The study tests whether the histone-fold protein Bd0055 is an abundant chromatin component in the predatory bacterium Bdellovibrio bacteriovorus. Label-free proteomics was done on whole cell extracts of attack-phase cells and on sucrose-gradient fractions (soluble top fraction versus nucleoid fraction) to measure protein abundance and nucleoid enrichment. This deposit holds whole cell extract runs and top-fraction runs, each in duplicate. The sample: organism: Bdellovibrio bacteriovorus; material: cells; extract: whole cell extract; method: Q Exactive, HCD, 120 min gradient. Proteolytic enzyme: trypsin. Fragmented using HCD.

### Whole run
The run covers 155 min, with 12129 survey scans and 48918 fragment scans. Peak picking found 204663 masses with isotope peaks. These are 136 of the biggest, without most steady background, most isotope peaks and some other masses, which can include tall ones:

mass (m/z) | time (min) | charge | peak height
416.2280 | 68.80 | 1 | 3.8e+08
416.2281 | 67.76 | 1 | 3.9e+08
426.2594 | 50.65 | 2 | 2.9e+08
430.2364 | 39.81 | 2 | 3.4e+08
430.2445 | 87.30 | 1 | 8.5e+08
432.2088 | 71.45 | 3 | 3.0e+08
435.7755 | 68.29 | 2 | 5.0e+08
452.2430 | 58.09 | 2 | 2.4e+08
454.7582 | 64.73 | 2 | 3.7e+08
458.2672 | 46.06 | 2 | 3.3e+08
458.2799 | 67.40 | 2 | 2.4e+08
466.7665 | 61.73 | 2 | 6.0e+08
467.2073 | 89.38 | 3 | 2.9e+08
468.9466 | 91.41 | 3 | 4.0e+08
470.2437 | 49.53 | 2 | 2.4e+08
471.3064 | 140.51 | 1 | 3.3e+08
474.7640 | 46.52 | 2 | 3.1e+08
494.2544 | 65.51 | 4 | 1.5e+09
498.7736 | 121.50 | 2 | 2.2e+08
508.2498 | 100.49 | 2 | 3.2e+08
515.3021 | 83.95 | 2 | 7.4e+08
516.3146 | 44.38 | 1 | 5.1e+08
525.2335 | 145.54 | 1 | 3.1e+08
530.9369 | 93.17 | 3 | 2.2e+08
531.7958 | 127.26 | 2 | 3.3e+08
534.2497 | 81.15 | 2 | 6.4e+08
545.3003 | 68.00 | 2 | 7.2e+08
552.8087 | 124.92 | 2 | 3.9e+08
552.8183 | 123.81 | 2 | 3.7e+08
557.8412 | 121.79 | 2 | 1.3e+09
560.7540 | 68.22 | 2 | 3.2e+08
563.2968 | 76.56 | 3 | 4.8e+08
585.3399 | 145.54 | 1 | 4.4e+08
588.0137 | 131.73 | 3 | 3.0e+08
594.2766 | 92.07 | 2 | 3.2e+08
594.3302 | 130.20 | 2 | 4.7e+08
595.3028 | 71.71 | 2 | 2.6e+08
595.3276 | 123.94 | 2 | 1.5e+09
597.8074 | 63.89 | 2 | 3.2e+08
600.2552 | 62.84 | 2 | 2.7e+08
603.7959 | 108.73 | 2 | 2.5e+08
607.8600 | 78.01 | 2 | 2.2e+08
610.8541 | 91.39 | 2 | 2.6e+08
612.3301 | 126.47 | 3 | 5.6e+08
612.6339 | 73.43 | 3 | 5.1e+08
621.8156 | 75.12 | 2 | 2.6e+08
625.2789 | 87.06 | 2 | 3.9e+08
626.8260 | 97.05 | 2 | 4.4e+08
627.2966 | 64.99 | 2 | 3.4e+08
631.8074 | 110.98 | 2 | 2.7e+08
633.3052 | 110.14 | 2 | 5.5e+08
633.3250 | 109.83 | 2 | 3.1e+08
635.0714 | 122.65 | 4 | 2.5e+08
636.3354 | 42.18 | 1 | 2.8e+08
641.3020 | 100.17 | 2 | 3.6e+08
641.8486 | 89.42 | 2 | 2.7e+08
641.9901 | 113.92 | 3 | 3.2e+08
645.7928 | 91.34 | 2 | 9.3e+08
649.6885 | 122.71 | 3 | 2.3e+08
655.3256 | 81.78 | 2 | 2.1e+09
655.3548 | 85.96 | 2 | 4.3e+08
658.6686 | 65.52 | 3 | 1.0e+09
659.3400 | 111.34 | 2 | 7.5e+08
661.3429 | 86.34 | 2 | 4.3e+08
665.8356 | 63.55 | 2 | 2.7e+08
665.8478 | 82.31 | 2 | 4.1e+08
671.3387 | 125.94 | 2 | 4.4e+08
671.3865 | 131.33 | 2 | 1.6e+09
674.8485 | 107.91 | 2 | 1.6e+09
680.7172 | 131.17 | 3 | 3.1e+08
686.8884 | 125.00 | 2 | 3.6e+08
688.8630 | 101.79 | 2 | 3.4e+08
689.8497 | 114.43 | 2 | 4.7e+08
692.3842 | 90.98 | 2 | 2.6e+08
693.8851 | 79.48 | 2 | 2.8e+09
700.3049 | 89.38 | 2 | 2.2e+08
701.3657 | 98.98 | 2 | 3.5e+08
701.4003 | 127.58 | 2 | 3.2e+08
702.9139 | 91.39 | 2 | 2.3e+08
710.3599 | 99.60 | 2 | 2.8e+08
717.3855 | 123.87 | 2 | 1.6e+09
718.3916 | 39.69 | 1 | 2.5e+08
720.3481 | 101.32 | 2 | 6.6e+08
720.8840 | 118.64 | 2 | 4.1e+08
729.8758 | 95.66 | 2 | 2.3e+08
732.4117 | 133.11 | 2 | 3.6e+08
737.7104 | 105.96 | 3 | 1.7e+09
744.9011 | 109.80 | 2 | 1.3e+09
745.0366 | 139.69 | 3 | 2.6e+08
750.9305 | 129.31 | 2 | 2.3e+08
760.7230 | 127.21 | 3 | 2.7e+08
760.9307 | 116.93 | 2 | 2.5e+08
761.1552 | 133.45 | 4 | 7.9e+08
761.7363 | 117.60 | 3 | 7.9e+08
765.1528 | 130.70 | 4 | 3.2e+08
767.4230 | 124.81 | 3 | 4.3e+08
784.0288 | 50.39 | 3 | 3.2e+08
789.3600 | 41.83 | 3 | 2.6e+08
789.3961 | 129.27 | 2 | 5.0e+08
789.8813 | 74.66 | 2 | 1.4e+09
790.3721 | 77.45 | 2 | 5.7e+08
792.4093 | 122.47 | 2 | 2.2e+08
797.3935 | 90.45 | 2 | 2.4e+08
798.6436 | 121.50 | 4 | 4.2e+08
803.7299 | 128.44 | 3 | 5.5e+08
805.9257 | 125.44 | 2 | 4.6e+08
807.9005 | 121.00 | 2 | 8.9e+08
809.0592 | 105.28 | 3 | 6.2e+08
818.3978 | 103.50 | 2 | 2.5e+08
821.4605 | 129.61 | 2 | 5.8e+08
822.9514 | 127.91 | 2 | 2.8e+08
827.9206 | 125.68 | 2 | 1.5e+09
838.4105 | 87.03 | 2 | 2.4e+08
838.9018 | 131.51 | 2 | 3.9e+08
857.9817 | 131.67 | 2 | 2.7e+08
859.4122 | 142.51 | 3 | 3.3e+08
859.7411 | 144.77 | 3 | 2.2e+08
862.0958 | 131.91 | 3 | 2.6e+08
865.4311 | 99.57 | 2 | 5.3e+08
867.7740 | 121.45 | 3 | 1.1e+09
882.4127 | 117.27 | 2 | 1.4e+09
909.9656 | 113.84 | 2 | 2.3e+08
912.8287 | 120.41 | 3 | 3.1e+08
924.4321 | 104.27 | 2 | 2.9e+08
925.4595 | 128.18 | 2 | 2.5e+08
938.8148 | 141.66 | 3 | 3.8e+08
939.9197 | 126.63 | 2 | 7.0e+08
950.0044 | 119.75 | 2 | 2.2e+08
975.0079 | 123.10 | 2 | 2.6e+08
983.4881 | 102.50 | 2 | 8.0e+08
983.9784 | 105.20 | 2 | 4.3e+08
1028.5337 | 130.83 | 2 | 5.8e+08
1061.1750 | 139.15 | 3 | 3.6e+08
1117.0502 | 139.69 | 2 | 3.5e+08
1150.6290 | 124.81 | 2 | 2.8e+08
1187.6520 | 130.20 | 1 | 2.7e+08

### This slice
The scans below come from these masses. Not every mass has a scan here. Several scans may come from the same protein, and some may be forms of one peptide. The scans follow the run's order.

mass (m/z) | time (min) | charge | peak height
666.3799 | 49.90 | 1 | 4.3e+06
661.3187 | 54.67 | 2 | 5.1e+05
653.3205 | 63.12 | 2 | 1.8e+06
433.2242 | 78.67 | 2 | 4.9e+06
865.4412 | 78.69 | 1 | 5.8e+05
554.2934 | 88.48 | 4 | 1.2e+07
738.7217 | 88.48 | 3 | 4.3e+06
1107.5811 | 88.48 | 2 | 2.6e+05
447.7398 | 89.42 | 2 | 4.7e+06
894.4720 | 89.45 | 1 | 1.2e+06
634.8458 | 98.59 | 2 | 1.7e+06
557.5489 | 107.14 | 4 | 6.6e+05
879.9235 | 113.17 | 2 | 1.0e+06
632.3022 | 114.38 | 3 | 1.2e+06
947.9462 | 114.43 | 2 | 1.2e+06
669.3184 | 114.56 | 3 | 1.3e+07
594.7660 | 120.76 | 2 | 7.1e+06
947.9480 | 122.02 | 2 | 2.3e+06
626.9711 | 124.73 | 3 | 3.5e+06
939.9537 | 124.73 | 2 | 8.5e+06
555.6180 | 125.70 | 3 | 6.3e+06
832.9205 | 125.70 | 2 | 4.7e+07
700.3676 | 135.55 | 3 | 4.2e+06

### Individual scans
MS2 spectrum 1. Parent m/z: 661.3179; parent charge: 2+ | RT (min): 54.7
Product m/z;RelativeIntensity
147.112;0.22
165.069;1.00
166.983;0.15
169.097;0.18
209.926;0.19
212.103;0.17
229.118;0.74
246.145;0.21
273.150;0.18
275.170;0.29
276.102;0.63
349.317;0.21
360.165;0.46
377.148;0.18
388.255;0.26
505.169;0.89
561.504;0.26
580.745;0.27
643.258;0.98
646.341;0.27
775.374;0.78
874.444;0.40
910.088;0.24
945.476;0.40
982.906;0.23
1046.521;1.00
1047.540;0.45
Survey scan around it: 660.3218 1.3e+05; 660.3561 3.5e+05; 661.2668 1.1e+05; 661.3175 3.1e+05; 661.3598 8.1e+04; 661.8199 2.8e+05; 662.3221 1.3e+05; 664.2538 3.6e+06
Top candidate: M[Oxidation]QTAVEEEIQK
Probability correct: 99%
Competing matches: n/a
Fragment assignments: 147.112 is y1, 212.103 is b2-CH4SO, 275.170 is y2, 276.102 is b2, 377.148 is b3, 388.255 is y3, 646.341 is y5, 775.374 is y6, 874.444 is y7, 945.476 is y8, 1046.521 is y9

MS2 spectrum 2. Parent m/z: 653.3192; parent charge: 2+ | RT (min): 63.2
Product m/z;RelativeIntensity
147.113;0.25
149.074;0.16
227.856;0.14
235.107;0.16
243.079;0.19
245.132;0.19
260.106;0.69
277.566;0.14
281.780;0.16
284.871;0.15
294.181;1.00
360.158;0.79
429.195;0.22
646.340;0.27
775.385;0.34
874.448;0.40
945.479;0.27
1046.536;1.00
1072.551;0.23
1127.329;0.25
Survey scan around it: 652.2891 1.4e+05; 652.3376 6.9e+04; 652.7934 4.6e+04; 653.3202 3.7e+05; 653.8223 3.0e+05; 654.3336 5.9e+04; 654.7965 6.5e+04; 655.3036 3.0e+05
Compared with scan 1, the neutral mass is about 16.00 Da lighter. Shared peaks include that scan's y1, y5, y6, y7 and y9. Shifted by that mass: that scan's b2 to 260.106.
Top candidate: MQTAVEEEIQK
Probability correct: 99%
Competing matches: n/a
Fragment assignments: 147.113 is y1, 243.079 is b2-NH3, 260.106 is b2, 429.195 is int(AVEE), 646.340 is y5, 775.385 is y6, 874.448 is y7, 1046.536 is y9

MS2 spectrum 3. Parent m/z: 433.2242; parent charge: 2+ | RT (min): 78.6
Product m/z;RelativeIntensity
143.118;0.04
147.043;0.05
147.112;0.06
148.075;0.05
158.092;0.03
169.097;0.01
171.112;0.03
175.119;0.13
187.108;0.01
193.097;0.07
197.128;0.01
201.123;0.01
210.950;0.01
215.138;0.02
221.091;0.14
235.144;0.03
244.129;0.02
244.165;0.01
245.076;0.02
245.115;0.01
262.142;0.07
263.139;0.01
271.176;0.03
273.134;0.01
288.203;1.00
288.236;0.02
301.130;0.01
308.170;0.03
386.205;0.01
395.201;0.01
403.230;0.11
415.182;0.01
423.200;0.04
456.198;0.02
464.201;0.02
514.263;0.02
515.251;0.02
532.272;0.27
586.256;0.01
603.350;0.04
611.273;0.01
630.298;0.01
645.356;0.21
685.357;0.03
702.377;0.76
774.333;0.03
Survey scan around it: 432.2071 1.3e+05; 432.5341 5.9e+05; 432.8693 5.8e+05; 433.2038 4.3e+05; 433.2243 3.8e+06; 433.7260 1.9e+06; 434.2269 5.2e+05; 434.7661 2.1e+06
Top candidate: YGIEDIR
Probability correct: 99%
Competing matches: n/a
Fragment assignments: 143.118 is int(GI-CO), 158.092 is y1-NH3, 171.112 is int(GI), 175.119 is y1, 193.097 is a2, 221.091 is b2, 245.076 is int(ED), 271.176 is y2-NH3, 288.203 is y2, 386.205 is y3-NH3, 403.230 is y3, 415.182 is int(GIED), 514.263 is y4-H2O, 532.272 is y4, 645.356 is y5, 685.357 is y6-NH3, 702.377 is y6

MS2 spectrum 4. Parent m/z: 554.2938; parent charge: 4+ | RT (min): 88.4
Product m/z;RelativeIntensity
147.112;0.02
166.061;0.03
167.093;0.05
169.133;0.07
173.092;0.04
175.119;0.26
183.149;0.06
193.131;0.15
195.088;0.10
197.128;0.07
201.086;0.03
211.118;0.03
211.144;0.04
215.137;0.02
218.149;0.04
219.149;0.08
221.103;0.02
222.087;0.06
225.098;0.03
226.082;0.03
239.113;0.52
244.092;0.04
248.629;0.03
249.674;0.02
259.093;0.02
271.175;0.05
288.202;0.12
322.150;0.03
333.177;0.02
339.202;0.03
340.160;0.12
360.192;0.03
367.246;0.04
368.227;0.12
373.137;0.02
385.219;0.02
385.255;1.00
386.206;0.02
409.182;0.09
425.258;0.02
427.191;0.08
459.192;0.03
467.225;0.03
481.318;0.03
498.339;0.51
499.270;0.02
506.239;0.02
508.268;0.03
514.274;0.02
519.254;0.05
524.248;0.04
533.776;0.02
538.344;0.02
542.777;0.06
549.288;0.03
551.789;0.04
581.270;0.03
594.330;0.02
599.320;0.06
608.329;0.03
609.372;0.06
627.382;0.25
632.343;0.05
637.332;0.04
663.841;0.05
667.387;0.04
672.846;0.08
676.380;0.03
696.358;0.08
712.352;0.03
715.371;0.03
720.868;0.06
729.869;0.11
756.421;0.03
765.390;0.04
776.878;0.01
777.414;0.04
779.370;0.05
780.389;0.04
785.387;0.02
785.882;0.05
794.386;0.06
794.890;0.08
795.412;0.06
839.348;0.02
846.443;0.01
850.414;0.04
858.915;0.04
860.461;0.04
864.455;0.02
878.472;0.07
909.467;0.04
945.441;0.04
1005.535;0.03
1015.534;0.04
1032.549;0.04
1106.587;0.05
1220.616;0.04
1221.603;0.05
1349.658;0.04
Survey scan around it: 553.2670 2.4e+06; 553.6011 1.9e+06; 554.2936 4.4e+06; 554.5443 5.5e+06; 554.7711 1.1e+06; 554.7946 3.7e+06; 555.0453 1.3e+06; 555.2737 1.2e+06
Top candidate: THTSPIQIHSLENEELPLR
Probability correct: 99%
Competing matches: n/a
Fragment assignments: 175.119 is y1, 183.149 is int(PI-CO), 193.131 is y3^2+, 211.118 is a2, 211.144 is int(PI), 221.103 is b2-H2O, 225.098 is int(HS), 226.082 is int(EN-H2O), 239.113 is b2, 244.092 is int(EN), 249.674 is y4^2+, 259.093 is int(EE), 271.175 is y2-NH3, 288.202 is y2, 322.150 is b3-H2O, 339.202 is int(PIQ), 340.160 is b3, 367.246 is y3-H2O, 368.227 is y3-NH3, 373.137 is int(ENE), 385.255 is y3, 409.182 is b4-H2O, 427.191 is b4, 467.225 is int(HSLE), 481.318 is y4-NH3, 498.339 is y4, 499.270 is b9-H2O^2+, 506.239 is b5-H2O, 508.268 is b9^2+, 524.248 is b5, 542.777 is b10-H2O^2+, 551.789 is b10^2+, 599.320 is b11-H2O^2+, 608.329 is b11^2+, 609.372 is y5-H2O, 627.382 is y5, 637.332 is b6, 663.841 is b12-H2O^2+, 672.846 is b12^2+, 676.380 is int(PIQIHS), 720.868 is b13-H2O^2+, 729.869 is b13^2+, 756.421 is y6, 765.390 is b7, 785.387 is b14-H2O^2+, 785.882 is b14-NH3^2+, 794.386 is b14^2+, 794.890 is b14^2+ 13C, 858.915 is b15^2+, 860.461 is b8-H2O, 878.472 is b8, 1015.534 is b9

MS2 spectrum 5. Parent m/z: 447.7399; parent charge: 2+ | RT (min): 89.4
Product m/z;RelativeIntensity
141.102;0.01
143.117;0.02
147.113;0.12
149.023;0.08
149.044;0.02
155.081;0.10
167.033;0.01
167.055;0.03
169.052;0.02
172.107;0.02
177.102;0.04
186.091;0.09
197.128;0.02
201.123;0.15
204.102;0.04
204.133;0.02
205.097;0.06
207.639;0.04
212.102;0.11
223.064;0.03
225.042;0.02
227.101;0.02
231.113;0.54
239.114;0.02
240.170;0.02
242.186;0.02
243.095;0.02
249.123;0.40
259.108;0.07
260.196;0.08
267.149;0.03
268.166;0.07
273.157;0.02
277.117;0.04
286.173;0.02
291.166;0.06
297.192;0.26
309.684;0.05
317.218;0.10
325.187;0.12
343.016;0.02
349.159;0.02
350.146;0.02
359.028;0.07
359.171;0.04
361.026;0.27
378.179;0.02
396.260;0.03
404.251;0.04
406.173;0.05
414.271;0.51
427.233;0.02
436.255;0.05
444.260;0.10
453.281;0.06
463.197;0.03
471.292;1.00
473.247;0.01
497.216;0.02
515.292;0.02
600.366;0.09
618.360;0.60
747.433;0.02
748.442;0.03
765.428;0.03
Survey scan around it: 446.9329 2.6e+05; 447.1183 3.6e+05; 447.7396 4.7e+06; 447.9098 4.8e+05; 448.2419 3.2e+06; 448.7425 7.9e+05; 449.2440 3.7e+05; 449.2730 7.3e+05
Top candidate: EFFGPGLK
Probability correct: 99%
Competing matches: n/a
Fragment assignments: 147.113 is y1, 155.081 is int(GP), 177.102 is int(FG-CO), 205.097 is int(FG), 207.639 is y4^2+, 212.102 is int(GPG), 242.186 is y2-H2O, 249.123 is a2, 259.108 is b2-H2O, 260.196 is y2, 268.166 is int(PGL), 277.117 is b2, 309.684 is y6^2+, 317.218 is y3, 325.187 is int(GPGL), 359.171 is int(FGPG), 396.260 is y4-H2O, 406.173 is b3-H2O, 414.271 is y4, 463.197 is b4-H2O, 471.292 is y5, 618.360 is y6, 765.428 is y7

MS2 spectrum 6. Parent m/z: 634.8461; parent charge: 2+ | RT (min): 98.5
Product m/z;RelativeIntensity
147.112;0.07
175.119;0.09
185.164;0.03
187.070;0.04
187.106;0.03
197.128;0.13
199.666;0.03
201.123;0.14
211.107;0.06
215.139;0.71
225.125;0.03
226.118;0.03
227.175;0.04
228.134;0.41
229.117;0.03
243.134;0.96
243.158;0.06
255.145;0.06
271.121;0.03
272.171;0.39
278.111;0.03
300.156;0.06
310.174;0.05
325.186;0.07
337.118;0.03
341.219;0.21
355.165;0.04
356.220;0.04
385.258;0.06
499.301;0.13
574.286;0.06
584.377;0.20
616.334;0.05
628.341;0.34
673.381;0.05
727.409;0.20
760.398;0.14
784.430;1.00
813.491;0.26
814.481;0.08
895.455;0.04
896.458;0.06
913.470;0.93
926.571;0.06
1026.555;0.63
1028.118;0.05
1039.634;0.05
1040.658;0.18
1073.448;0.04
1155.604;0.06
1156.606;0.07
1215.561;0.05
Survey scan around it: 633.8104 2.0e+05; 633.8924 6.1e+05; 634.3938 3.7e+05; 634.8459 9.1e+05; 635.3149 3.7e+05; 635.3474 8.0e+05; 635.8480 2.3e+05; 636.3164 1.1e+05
Top candidate: LEIEGVENIPR
Probability correct: 99%
Competing matches: n/a
Fragment assignments: 175.119 is y1, 187.070 is int(EG), 201.123 is int(VE-CO), 211.107 is int(VE-H2O), 215.139 is a2, 225.125 is b2-H2O, 228.134 is int(NI), 229.117 is int(VE), 243.134 is b2, 255.145 is y2-NH3, 272.171 is y2, 300.156 is int(IEG), 325.186 is int(NIP), 356.220 is b3, 385.258 is y3, 499.301 is y4, 628.341 is y5, 727.409 is y6, 784.430 is y7, 895.455 is y8-H2O, 896.458 is y8-NH3, 913.470 is y8, 1026.555 is y9, 1155.604 is y10, 1156.606 is y10 13C

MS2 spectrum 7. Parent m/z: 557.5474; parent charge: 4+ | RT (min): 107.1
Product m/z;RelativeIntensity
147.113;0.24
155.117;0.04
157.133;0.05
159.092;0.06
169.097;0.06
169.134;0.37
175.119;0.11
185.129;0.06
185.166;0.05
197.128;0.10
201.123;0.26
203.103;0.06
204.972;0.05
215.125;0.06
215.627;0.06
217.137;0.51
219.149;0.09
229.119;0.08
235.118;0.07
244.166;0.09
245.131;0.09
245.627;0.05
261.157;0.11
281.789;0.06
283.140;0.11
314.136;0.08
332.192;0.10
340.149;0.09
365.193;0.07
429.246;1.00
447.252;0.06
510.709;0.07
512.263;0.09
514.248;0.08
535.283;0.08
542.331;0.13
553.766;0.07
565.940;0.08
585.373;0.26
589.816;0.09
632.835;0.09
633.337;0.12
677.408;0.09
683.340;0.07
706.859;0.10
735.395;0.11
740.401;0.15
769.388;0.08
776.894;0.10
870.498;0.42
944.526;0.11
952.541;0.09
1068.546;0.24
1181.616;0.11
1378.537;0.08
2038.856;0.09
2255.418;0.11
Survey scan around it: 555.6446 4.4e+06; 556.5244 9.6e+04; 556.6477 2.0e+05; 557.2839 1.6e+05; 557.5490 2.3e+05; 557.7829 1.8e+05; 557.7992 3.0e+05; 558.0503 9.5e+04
Top candidate: VLTHHFWFLTETTAIPANK picked at isotope +1
Probability correct: 90%
Competing matches: n/a
Fragment assignments: 147.113 is y1, 159.092 is immonium W, 185.166 is a2, 215.125 is y4^2+, 261.157 is y2, 283.140 is int(PAN), 332.192 is y3, 429.246 is y4, 542.331 is y5, 632.835 is b10-H2O^2+, 633.337 is b10-H2O^2+ 13C, 735.395 is b6, 1068.546 is b8, 1181.616 is b9

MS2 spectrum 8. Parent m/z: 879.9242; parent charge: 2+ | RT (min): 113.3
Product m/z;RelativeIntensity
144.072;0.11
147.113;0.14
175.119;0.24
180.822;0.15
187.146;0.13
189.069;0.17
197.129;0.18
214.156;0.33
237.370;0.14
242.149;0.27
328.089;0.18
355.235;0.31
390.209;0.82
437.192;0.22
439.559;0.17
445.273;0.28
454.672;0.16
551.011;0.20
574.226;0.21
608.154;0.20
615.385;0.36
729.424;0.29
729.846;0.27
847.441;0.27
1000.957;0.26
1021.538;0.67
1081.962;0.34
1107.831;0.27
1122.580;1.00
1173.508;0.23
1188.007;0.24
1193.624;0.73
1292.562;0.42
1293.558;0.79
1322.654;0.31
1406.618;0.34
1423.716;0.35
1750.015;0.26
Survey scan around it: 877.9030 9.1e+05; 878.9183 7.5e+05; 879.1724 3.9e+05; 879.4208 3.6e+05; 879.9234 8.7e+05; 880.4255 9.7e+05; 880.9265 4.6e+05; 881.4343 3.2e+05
Top candidate: MGFTEATYENGINALK
Probability correct: 99%
Competing matches: n/a
Fragment assignments: 147.113 is y1, 189.069 is b2, 437.192 is b4, 445.273 is y4, 615.385 is y6, 729.424 is y7, 1021.538 is y9, 1122.580 is y10, 1193.624 is y11, 1322.654 is y12, 1423.716 is y13

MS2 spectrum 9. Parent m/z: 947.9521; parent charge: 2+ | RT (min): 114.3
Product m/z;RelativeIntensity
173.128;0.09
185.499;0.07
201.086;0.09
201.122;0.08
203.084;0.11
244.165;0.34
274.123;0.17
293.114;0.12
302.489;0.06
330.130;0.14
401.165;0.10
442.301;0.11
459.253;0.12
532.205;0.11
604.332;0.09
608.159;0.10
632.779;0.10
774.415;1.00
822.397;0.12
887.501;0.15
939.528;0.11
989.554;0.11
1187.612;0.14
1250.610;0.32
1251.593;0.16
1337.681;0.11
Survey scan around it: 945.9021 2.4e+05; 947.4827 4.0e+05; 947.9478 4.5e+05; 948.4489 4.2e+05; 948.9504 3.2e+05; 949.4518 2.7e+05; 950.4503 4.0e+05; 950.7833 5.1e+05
Top candidate: MAAEEIDM[Oxidation]TLPAFSQPK
Probability correct: 99%
Competing matches: n/a
Fragment assignments: 201.086 is int(AE), 203.084 is b2, 244.165 is y2, 274.123 is b3, 330.130 is int(AEE), 401.165 is int(AAEE), 459.253 is y4, 532.205 is b5, 774.415 is y7, 887.501 is y8, 1250.610 is y11

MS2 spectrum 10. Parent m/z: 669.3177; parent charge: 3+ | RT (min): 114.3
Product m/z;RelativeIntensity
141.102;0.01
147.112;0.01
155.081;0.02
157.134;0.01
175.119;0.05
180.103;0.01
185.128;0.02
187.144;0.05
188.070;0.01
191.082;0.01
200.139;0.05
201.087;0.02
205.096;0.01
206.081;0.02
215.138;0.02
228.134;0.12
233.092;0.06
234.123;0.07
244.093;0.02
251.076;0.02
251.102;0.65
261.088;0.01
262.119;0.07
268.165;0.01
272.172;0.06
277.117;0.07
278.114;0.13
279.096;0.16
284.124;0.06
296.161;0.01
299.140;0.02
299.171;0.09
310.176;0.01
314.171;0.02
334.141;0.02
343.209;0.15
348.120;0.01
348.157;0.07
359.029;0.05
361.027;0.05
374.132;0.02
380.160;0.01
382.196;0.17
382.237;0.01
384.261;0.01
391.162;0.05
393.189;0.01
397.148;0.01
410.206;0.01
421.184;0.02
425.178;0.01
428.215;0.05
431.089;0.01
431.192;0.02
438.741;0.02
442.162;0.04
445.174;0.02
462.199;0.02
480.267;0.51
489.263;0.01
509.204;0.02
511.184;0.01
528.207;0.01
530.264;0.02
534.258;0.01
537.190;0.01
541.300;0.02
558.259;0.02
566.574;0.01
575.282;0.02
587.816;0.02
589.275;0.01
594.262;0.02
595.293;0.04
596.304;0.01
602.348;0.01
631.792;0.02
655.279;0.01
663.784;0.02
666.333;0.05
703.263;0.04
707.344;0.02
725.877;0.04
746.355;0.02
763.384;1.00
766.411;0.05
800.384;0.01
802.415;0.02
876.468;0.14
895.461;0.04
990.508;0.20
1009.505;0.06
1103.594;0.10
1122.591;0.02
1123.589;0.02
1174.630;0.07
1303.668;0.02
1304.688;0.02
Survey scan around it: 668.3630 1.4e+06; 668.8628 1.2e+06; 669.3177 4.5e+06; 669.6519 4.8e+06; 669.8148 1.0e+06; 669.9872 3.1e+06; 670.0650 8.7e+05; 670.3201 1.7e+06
Top candidate: DYYNFEALNIPADHPAR
Probability correct: 99%
Competing matches: n/a
Fragment assignments: 157.134 is int(AL-CO), 175.119 is y1, 185.128 is int(AL), 200.139 is int(LN-CO), 201.087 is int(EA), 228.134 is int(LN), 234.123 is int(NF-CO), 251.102 is a2, 261.088 is b2-H2O, 262.119 is int(NF), 277.117 is int(FE), 278.114 is int(YN), 279.096 is b2, 284.124 is int(PAD), 296.161 is int(EAL-H2O), 299.171 is int(ALN), 314.171 is int(EAL), 343.209 is y3, 348.157 is int(FEA), 382.196 is y7^2+, 391.162 is int(NFE), 421.184 is int(PADH), 425.178 is int(YNF), 428.215 is int(EALN), 438.741 is y8^2+, 442.162 is b3, 462.199 is int(NFEA), 480.267 is y4, 587.816 is y11^2+, 589.275 is int(PADHPA), 595.293 is y5, 666.333 is y6, 703.263 is b5, 725.877 is y13^2+, 746.355 is y7-NH3, 763.384 is y7, 876.468 is y8, 990.508 is y9, 1103.594 is y10, 1174.630 is y11, 1303.668 is y12

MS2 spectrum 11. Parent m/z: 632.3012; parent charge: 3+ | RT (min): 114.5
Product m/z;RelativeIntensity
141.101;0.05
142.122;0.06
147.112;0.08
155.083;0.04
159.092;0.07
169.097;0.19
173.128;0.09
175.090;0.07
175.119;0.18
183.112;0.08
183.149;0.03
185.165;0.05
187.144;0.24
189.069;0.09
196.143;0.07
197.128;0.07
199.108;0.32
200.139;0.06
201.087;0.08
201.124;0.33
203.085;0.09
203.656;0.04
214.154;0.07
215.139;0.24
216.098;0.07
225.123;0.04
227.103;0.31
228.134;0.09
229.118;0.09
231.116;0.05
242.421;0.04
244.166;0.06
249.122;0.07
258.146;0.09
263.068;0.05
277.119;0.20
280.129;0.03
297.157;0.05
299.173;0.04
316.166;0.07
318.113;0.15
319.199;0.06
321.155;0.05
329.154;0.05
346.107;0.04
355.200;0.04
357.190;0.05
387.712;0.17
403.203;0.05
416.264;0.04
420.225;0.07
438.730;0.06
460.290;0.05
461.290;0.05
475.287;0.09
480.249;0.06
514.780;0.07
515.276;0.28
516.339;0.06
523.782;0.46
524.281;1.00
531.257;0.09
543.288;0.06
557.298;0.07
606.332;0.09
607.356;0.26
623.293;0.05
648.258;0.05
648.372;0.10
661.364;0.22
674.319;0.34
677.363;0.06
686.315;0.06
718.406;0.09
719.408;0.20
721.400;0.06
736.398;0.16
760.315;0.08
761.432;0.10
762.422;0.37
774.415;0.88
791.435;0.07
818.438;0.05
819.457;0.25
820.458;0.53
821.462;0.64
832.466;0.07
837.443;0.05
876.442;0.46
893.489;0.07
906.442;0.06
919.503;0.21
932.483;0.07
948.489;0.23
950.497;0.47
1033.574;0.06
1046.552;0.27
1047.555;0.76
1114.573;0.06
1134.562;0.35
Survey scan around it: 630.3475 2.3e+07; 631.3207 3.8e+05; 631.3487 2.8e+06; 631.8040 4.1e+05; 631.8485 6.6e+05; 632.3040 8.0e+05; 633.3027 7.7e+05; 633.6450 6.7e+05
Same neutral mass as scan 9, at another charge and at about the same time. Shared peaks include that scan's b2, y2 and y7.
Top candidate: MAAEEIDM[Oxidation]TLPAFSQPK
Probability correct: 90%
Competing matches: n/a
Fragment assignments: 147.112 is y1, 175.090 is a2, 203.085 is b2, 244.166 is y2, 355.200 is y3-NH3, 387.712 is y7^2+, 606.332 is y5, 677.363 is y6, 760.315 is b7, 774.415 is y7

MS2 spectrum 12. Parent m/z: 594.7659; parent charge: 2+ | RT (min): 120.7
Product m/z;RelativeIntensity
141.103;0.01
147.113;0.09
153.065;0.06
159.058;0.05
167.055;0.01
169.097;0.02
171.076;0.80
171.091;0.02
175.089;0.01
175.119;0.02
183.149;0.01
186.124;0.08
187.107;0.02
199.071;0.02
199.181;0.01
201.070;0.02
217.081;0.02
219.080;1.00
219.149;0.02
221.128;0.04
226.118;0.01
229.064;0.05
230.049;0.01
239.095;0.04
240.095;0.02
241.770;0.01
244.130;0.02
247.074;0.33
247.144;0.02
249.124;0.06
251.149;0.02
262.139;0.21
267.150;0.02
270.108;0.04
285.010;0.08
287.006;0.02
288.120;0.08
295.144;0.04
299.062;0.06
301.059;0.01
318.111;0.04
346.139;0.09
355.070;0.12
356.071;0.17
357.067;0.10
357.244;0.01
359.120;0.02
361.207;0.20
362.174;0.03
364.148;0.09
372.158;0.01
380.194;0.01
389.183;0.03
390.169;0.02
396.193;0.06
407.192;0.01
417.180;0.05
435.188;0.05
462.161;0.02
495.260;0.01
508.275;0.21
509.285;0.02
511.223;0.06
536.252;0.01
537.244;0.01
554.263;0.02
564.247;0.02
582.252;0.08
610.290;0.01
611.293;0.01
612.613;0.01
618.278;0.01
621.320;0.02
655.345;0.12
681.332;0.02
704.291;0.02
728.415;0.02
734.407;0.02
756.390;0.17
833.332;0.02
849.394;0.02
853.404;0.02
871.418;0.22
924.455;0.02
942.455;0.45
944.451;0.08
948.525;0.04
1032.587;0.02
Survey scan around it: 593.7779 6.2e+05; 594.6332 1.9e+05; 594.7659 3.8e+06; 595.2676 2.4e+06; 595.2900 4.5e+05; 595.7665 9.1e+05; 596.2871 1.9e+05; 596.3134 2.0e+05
Top candidate: DMADTFFVDK
Probability correct: 99%
Competing matches: n/a
Fragment assignments: 147.113 is y1, 199.071 is int(DT-H2O), 217.081 is int(DT), 219.080 is a2, 219.149 is int(FV-CO), 221.128 is int(TF-CO), 229.064 is b2-H2O, 244.130 is y2-H2O, 247.074 is b2, 247.144 is int(FV), 249.124 is int(TF), 262.139 is y2, 267.150 is int(FF-CO), 270.108 is int(ADT-H2O), 288.120 is int(ADT), 295.144 is int(FF), 318.111 is b3, 346.139 is int(DTF-H2O), 361.207 is y3, 364.148 is int(DTF), 396.193 is int(TFF), 435.188 is int(ADTF), 495.260 is int(TFFV), 508.275 is y4, 655.345 is y5, 756.390 is y6, 853.404 is y7-H2O, 871.418 is y7, 942.455 is y8

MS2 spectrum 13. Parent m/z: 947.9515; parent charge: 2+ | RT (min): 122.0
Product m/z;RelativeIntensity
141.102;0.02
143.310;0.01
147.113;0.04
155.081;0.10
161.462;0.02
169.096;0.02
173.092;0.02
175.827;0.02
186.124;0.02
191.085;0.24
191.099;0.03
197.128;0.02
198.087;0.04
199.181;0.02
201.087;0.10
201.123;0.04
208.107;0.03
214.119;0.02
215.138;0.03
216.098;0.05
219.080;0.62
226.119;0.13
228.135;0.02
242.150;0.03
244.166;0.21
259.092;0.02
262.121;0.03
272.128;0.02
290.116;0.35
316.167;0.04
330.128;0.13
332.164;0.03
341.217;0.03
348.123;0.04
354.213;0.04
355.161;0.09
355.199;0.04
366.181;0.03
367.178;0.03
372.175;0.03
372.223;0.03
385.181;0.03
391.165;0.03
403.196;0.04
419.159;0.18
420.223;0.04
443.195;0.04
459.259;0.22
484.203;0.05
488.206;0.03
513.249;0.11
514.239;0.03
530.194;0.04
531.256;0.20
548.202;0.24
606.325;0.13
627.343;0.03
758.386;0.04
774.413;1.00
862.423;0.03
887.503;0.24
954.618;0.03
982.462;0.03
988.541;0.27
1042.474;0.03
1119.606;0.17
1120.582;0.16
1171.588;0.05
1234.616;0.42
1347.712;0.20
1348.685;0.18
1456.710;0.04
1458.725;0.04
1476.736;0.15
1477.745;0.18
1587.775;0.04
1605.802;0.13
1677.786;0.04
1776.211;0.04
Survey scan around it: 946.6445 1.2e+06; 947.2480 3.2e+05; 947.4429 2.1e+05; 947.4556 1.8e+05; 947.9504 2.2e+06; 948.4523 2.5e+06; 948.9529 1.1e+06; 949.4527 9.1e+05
The same precursor as scan 9, but 8 min later. A modification may sit on another residue here, which would move the fragments between the two sites. Recurring here: that scan's y2, y4, y7 and y8.
Top candidate: M[Oxidation]AAEEIDMTLPAFSQPK
Probability correct: 99%
Competing matches: n/a
Fragment assignments: 141.102 is int(PA-CO), 147.113 is y1, 155.081 is b2-CH4SO, 169.096 is int(PA), 173.092 is int(AE-CO), 191.085 is a2, 197.128 is int(TL-H2O), 198.087 is int(SQ-H2O), 201.087 is int(AE), 215.138 is int(TL), 216.098 is int(SQ), 219.080 is b2, 226.119 is b3-CH4SO, 244.166 is y2, 259.092 is int(EE), 262.121 is a3, 290.116 is b3, 316.167 is int(PAF), 330.128 is int(AEE), 348.123 is int(DMT), 354.213 is y3-H2O, 355.161 is b4-CH4SO, 355.199 is y3-NH3, 372.175 is int(EEI), 372.223 is y3, 391.165 is a4, 403.196 is int(PAFS), 419.159 is b4, 459.259 is y4, 484.203 is b5-CH4SO, 530.194 is b5-H2O, 531.256 is int(PAFSQ), 548.202 is b5, 606.325 is y5, 774.413 is y7, 887.503 is y8, 988.541 is y9, 1234.616 is y11, 1347.712 is y12, 1458.725 is y13-H2O, 1476.736 is y13, 1477.745 is y13 13C, 1587.775 is y14-H2O, 1605.802 is y14

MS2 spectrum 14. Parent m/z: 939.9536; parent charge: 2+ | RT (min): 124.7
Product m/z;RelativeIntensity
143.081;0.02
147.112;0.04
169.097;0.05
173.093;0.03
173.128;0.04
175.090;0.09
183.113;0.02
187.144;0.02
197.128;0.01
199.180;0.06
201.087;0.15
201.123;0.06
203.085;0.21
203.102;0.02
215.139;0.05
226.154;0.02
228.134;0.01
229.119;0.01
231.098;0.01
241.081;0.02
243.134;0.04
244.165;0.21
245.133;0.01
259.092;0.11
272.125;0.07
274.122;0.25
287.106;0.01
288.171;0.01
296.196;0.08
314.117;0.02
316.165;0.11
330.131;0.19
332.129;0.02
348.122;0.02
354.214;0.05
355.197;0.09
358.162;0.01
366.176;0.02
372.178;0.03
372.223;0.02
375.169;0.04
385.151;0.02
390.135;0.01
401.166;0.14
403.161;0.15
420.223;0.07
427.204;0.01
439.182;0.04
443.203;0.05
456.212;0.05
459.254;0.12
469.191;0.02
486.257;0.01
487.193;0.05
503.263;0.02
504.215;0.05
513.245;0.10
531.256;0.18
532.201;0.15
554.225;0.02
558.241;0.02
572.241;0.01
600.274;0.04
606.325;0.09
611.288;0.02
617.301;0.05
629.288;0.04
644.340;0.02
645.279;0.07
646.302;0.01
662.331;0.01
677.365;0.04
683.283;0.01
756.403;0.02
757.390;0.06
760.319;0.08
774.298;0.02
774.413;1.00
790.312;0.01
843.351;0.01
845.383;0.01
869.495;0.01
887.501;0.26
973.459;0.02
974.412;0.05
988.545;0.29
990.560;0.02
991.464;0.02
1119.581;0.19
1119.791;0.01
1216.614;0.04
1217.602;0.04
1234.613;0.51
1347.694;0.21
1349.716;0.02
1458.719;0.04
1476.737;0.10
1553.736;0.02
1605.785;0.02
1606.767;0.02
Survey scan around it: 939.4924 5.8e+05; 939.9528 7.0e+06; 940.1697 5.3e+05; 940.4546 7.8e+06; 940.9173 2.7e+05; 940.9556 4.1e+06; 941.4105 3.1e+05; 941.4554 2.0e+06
Relative to scan 11, this peptide measures about 15.99 Da lighter. Recurring here: that scan's b2, b7, y1, y2, y5, y6 and y7.
Top candidate: MAAEEIDMTLPAFSQPK
Probability correct: 99%
Competing matches: n/a
Fragment assignments: 143.081 is int(AA), 147.112 is y1, 169.097 is int(PA), 173.093 is int(AE-CO), 175.090 is a2, 187.144 is int(TL-CO), 197.128 is int(TL-H2O), 201.087 is int(AE), 201.123 is int(ID-CO), 203.085 is b2, 215.139 is int(TL), 226.154 is y2-H2O, 229.119 is int(ID), 231.098 is int(EE-CO), 241.081 is int(EE-H2O), 243.134 is int(EI), 244.165 is y2, 259.092 is int(EE), 272.125 is int(AAE), 274.122 is b3, 316.165 is int(PAF), 330.131 is int(AEE), 348.122 is int(DMT), 354.214 is y3-H2O, 355.197 is y3-NH3, 358.162 is int(EID), 372.178 is int(EEI), 372.223 is y3, 375.169 is a4, 385.151 is b4-H2O, 401.166 is int(AAEE), 403.161 is b4, 459.254 is y4, 486.257 is y9-NH3^2+, 504.215 is a5, 531.256 is int(PAFSQ), 532.201 is b5, 606.325 is y5, 677.365 is y6, 756.403 is y7-H2O, 757.390 is y7-NH3, 760.319 is b7, 774.413 is y7, 869.495 is y8-H2O, 887.501 is y8, 988.545 is y9, 1119.581 is y10, 1216.614 is y11-H2O, 1234.613 is y11, 1347.694 is y12, 1458.719 is y13-H2O, 1476.737 is y13, 1605.785 is y14

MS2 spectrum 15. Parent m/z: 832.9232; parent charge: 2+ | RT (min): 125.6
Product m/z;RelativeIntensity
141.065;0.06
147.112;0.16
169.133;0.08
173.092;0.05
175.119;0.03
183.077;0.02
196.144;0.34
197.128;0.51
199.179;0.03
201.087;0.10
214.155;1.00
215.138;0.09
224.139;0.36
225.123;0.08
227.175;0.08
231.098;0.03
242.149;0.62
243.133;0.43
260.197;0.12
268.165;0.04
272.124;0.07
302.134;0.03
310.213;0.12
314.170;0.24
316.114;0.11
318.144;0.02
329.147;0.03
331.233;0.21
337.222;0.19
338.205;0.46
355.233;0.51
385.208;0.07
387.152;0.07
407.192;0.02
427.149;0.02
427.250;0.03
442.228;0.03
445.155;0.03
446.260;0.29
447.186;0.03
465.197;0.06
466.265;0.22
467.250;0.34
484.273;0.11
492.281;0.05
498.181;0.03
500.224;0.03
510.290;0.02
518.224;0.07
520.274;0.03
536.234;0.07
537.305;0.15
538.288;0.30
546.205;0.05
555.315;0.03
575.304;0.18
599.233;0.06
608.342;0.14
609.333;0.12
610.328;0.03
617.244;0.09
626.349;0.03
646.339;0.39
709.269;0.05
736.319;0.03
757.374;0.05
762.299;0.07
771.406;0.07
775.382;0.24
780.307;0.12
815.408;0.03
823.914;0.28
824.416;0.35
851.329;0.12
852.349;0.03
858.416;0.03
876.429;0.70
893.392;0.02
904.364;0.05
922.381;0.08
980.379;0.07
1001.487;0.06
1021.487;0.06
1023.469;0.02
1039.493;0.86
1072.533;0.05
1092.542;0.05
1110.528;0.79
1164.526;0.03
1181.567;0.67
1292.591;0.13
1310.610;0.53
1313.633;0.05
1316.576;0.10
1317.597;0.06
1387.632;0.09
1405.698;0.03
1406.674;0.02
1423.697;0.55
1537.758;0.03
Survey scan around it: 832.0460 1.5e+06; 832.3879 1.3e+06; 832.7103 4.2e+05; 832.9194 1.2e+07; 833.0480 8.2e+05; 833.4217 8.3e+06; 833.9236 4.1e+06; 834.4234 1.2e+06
Top candidate: QLLEAAYTEAEDALK
Probability correct: 99%
Competing matches: n/a
Fragment assignments: 147.112 is y1, 173.092 is int(EA-CO), 183.077 is int(EA-H2O), 199.179 is int(LL-CO), 201.087 is int(EA), 214.155 is a2, 215.138 is int(LE-CO), 224.139 is b2-H2O, 225.123 is b2-NH3, 227.175 is int(LL), 231.098 is int(TE), 242.149 is b2, 243.133 is int(LE), 260.197 is y2, 272.124 is int(EAA), 302.134 is int(TEA), 314.170 is int(LEA), 316.114 is int(AED), 331.233 is y3, 337.222 is b3-H2O, 338.205 is b3-NH3, 355.233 is b3, 385.208 is int(LEAA), 387.152 is int(AEDA), 407.192 is int(AAYT), 445.155 is int(EAED), 446.260 is y4, 465.197 is int(AYTE), 466.265 is b4-H2O, 467.250 is b4-NH3, 484.273 is b4, 537.305 is b5-H2O, 538.288 is b5-NH3, 555.315 is b5, 575.304 is y5, 608.342 is b6-H2O, 626.349 is b6, 646.339 is y6, 757.374 is y7-H2O, 771.406 is b7-H2O, 775.382 is y7, 823.914 is precursor-H2O^2+, 824.416 is precursor-H2O^2+ 13C, 858.416 is y8-H2O, 876.429 is y8, 1001.487 is b9-H2O, 1021.487 is y9-H2O, 1039.493 is y9, 1072.533 is b10-H2O, 1110.528 is y10, 1181.567 is y11, 1292.591 is y12-H2O, 1310.610 is y12, 1387.632 is b13-H2O, 1406.674 is y13-NH3, 1423.697 is y13

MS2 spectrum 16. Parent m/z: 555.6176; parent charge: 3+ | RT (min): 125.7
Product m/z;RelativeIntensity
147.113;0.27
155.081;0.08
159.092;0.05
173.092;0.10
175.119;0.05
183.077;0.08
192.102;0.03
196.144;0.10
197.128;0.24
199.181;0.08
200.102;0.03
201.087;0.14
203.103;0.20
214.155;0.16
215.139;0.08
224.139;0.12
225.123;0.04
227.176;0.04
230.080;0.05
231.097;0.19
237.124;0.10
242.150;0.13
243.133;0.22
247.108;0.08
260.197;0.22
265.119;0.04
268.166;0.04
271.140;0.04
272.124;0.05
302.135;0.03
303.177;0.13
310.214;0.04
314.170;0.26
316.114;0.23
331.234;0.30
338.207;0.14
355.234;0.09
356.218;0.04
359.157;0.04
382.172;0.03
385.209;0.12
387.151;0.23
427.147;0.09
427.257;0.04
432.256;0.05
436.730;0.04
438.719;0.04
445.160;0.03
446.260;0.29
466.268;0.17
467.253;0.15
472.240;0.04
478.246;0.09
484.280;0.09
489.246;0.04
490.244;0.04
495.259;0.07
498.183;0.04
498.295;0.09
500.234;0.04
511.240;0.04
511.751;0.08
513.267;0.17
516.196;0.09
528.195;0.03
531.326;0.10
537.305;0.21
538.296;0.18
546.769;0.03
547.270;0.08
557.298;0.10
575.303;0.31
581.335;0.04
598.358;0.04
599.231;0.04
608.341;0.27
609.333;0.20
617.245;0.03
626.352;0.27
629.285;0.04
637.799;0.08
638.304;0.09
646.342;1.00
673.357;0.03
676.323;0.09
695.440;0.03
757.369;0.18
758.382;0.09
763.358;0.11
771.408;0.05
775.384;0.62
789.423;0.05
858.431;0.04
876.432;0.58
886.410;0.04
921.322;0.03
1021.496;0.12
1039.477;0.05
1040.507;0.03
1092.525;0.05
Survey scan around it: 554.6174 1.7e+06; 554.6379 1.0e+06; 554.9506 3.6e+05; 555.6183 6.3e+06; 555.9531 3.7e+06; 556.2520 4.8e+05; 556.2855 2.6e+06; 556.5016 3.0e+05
Same neutral mass as scan 15, in a different charge state and at about the same time. Shared peaks include that scan's y1, y2, y3, y4, y5, y6, y7 and y8.
Top candidate: QLLEAAYTEAEDALK
Probability correct: 99%
Competing matches: n/a
Fragment assignments: 147.113 is y1, 173.092 is int(EA-CO), 183.077 is int(EA-H2O), 199.181 is int(LL-CO), 201.087 is int(EA), 203.103 is int(TE-CO), 214.155 is a2, 215.139 is int(LE-CO), 224.139 is b2-H2O, 225.123 is b2-NH3, 227.176 is int(LL), 231.097 is int(TE), 237.124 is int(YT-CO), 242.150 is b2, 243.133 is int(LE), 247.108 is int(YT-H2O), 260.197 is y2, 265.119 is int(YT), 272.124 is int(EAA), 302.135 is int(TEA), 314.170 is int(LEA), 316.114 is int(AED), 331.234 is y3, 338.207 is b3-NH3, 355.234 is b3, 356.218 is int(LLE), 385.209 is int(LEAA), 387.151 is int(AEDA), 427.257 is int(LLEA), 438.719 is y8^2+, 445.160 is int(EAED), 446.260 is y4, 466.268 is b4-H2O, 467.253 is b4-NH3, 484.280 is b4, 511.240 is y9-H2O^2+, 537.305 is b5-H2O, 546.769 is y10-H2O^2+, 557.298 is y5-H2O, 575.303 is y5, 598.358 is a6, 608.341 is b6-H2O, 626.352 is b6, 646.342 is y6, 757.369 is y7-H2O, 771.408 is b7-H2O, 775.384 is y7, 876.432 is y8, 1092.525 is y10-H2O

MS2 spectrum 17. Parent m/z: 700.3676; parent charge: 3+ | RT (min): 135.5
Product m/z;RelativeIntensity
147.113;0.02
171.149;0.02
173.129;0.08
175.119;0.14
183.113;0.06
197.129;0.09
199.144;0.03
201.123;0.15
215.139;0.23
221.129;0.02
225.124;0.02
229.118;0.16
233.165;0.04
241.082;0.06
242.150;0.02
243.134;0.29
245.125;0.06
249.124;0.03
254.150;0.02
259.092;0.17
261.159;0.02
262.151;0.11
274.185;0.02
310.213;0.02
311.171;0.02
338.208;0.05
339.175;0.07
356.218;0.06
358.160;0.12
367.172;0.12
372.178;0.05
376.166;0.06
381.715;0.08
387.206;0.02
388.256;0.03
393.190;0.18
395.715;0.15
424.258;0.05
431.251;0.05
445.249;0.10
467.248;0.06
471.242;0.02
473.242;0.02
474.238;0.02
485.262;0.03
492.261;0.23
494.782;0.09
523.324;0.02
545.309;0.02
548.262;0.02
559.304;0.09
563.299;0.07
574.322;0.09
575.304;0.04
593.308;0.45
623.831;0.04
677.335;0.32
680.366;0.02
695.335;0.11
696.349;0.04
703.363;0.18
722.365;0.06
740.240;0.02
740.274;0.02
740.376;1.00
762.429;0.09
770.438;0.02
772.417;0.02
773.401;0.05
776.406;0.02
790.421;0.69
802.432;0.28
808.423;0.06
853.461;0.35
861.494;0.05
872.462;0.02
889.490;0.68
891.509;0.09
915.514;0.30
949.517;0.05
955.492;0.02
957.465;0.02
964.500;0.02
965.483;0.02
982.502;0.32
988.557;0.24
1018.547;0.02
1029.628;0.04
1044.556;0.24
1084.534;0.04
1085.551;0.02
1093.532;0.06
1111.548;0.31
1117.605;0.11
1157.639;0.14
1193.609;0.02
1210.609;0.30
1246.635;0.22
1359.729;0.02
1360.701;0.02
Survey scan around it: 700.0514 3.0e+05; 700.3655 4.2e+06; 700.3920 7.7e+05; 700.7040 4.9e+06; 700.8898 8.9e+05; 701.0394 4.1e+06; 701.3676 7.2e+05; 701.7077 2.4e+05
Top candidate: GTAHPVNIVVEEIFTVMSR
Probability correct: 99%
Competing matches: n/a
Fragment assignments: 171.149 is int(VV-CO), 173.129 is int(TV-CO), 175.119 is y1, 183.113 is int(TV-H2O), 197.129 is int(PV), 199.144 is int(VV), 201.123 is int(TV), 215.139 is int(EI-CO), 221.129 is int(FT-CO), 225.124 is int(EI-H2O), 229.118 is int(VE), 233.165 is int(IF-CO), 241.082 is int(EE-H2O), 243.134 is int(EI), 245.125 is y2-NH3, 249.124 is int(FT), 259.092 is int(EE), 261.159 is int(IF), 262.151 is y2, 311.171 is int(PVN), 339.175 is b7^2+, 358.160 is int(VEE), 367.172 is b4, 372.178 is int(EEI), 376.166 is y3-NH3, 393.190 is y3, 395.715 is b8^2+, 424.258 is int(PVNI), 445.249 is b9^2+, 471.242 is int(VEEI), 492.261 is y4, 494.782 is b10^2+, 523.324 is int(PVNIV), 559.304 is b11^2+, 563.299 is b6, 575.304 is y5-H2O, 593.308 is y5, 623.831 is b12^2+, 677.335 is b7, 680.366 is b13^2+, 722.365 is y6-H2O, 740.376 is y6, 762.429 is a8, 772.417 is b8-H2O, 773.401 is b8-NH3, 790.421 is b8, 853.461 is y7, 861.494 is a9, 872.462 is b9-NH3, 889.490 is b9, 964.500 is y8-H2O, 965.483 is y8-NH3, 982.502 is y8, 988.557 is b10, 1093.532 is y9-H2O, 1111.548 is y9, 1117.605 is b11, 1210.609 is y10, 1246.635 is b12, 1359.729 is b13
Looks chimeric with: QINYVGAGTIEFIFDNATK (3+), giving 147.113 is y1, 242.150 is b2, 695.335 is y6, 808.423 is y7, 955.492 is y8, 1084.534 is y9

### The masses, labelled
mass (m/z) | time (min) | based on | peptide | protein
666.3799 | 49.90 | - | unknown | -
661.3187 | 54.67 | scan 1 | M[Oxidation]QTAVEEEIQK | Phospholipid/glycerol acyltransferase domain-containing protein (Q6MJQ1)
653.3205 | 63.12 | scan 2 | MQTAVEEEIQK | Phospholipid/glycerol acyltransferase domain-containing protein (Q6MJQ1)
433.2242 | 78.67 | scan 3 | YGIEDIR | pheS
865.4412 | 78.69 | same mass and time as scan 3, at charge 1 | YGIEDIR | pheS
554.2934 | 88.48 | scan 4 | THTSPIQIHSLENEELPLR | pheS
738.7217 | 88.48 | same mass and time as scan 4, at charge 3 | THTSPIQIHSLENEELPLR | pheS
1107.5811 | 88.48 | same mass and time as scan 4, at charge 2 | THTSPIQIHSLENEELPLR | pheS
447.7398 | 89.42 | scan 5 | EFFGPGLK | pheS
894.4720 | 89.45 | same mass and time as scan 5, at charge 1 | EFFGPGLK | pheS
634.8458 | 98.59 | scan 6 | LEIEGVENIPR | Phospholipid/glycerol acyltransferase domain-containing protein (Q6MJQ1)
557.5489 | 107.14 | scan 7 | VLTHHFWFLTETTAIPANK picked at isotope +1 | Phospholipid/glycerol acyltransferase domain-containing protein (Q6MJQ1)
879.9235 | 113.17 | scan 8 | MGFTEATYENGINALK | Phospholipid/glycerol acyltransferase domain-containing protein (Q6MJQ1)
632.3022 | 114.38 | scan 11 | MAAEEIDM[Oxidation]TLPAFSQPK | pheS
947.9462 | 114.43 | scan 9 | MAAEEIDM[Oxidation]TLPAFSQPK | pheS
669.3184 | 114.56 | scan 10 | DYYNFEALNIPADHPAR | pheS
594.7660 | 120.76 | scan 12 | DMADTFFVDK | pheS
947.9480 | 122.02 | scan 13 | M[Oxidation]AAEEIDMTLPAFSQPK | pheS
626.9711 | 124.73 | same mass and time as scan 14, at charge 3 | MAAEEIDMTLPAFSQPK | pheS
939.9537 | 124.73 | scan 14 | MAAEEIDMTLPAFSQPK | pheS
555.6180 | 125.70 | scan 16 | QLLEAAYTEAEDALK | pheS
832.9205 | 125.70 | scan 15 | QLLEAAYTEAEDALK | pheS
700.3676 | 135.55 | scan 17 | GTAHPVNIVVEEIFTVMSR | pheS

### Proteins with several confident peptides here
- Scans 1, 2, 6, 7 and 8: 4 peptides of Phospholipid/glycerol acyltransferase domain-containing protein (Bd2719, Q6MJQ1). These scans cover residues 42-52, 87-121 and 240-250 of its 256 residues.
- Scans 3, 4, 5, 9, 10, 11, 12, 13, 14, 15, 16 and 17: 8 peptides of Phenylalanine--tRNA ligase alpha subunit (pheS, Q6MMJ2). These scans cover residues 67-81, 89-124, 138-164, 170-188, 235-242 and 320-326 of its 341 residues.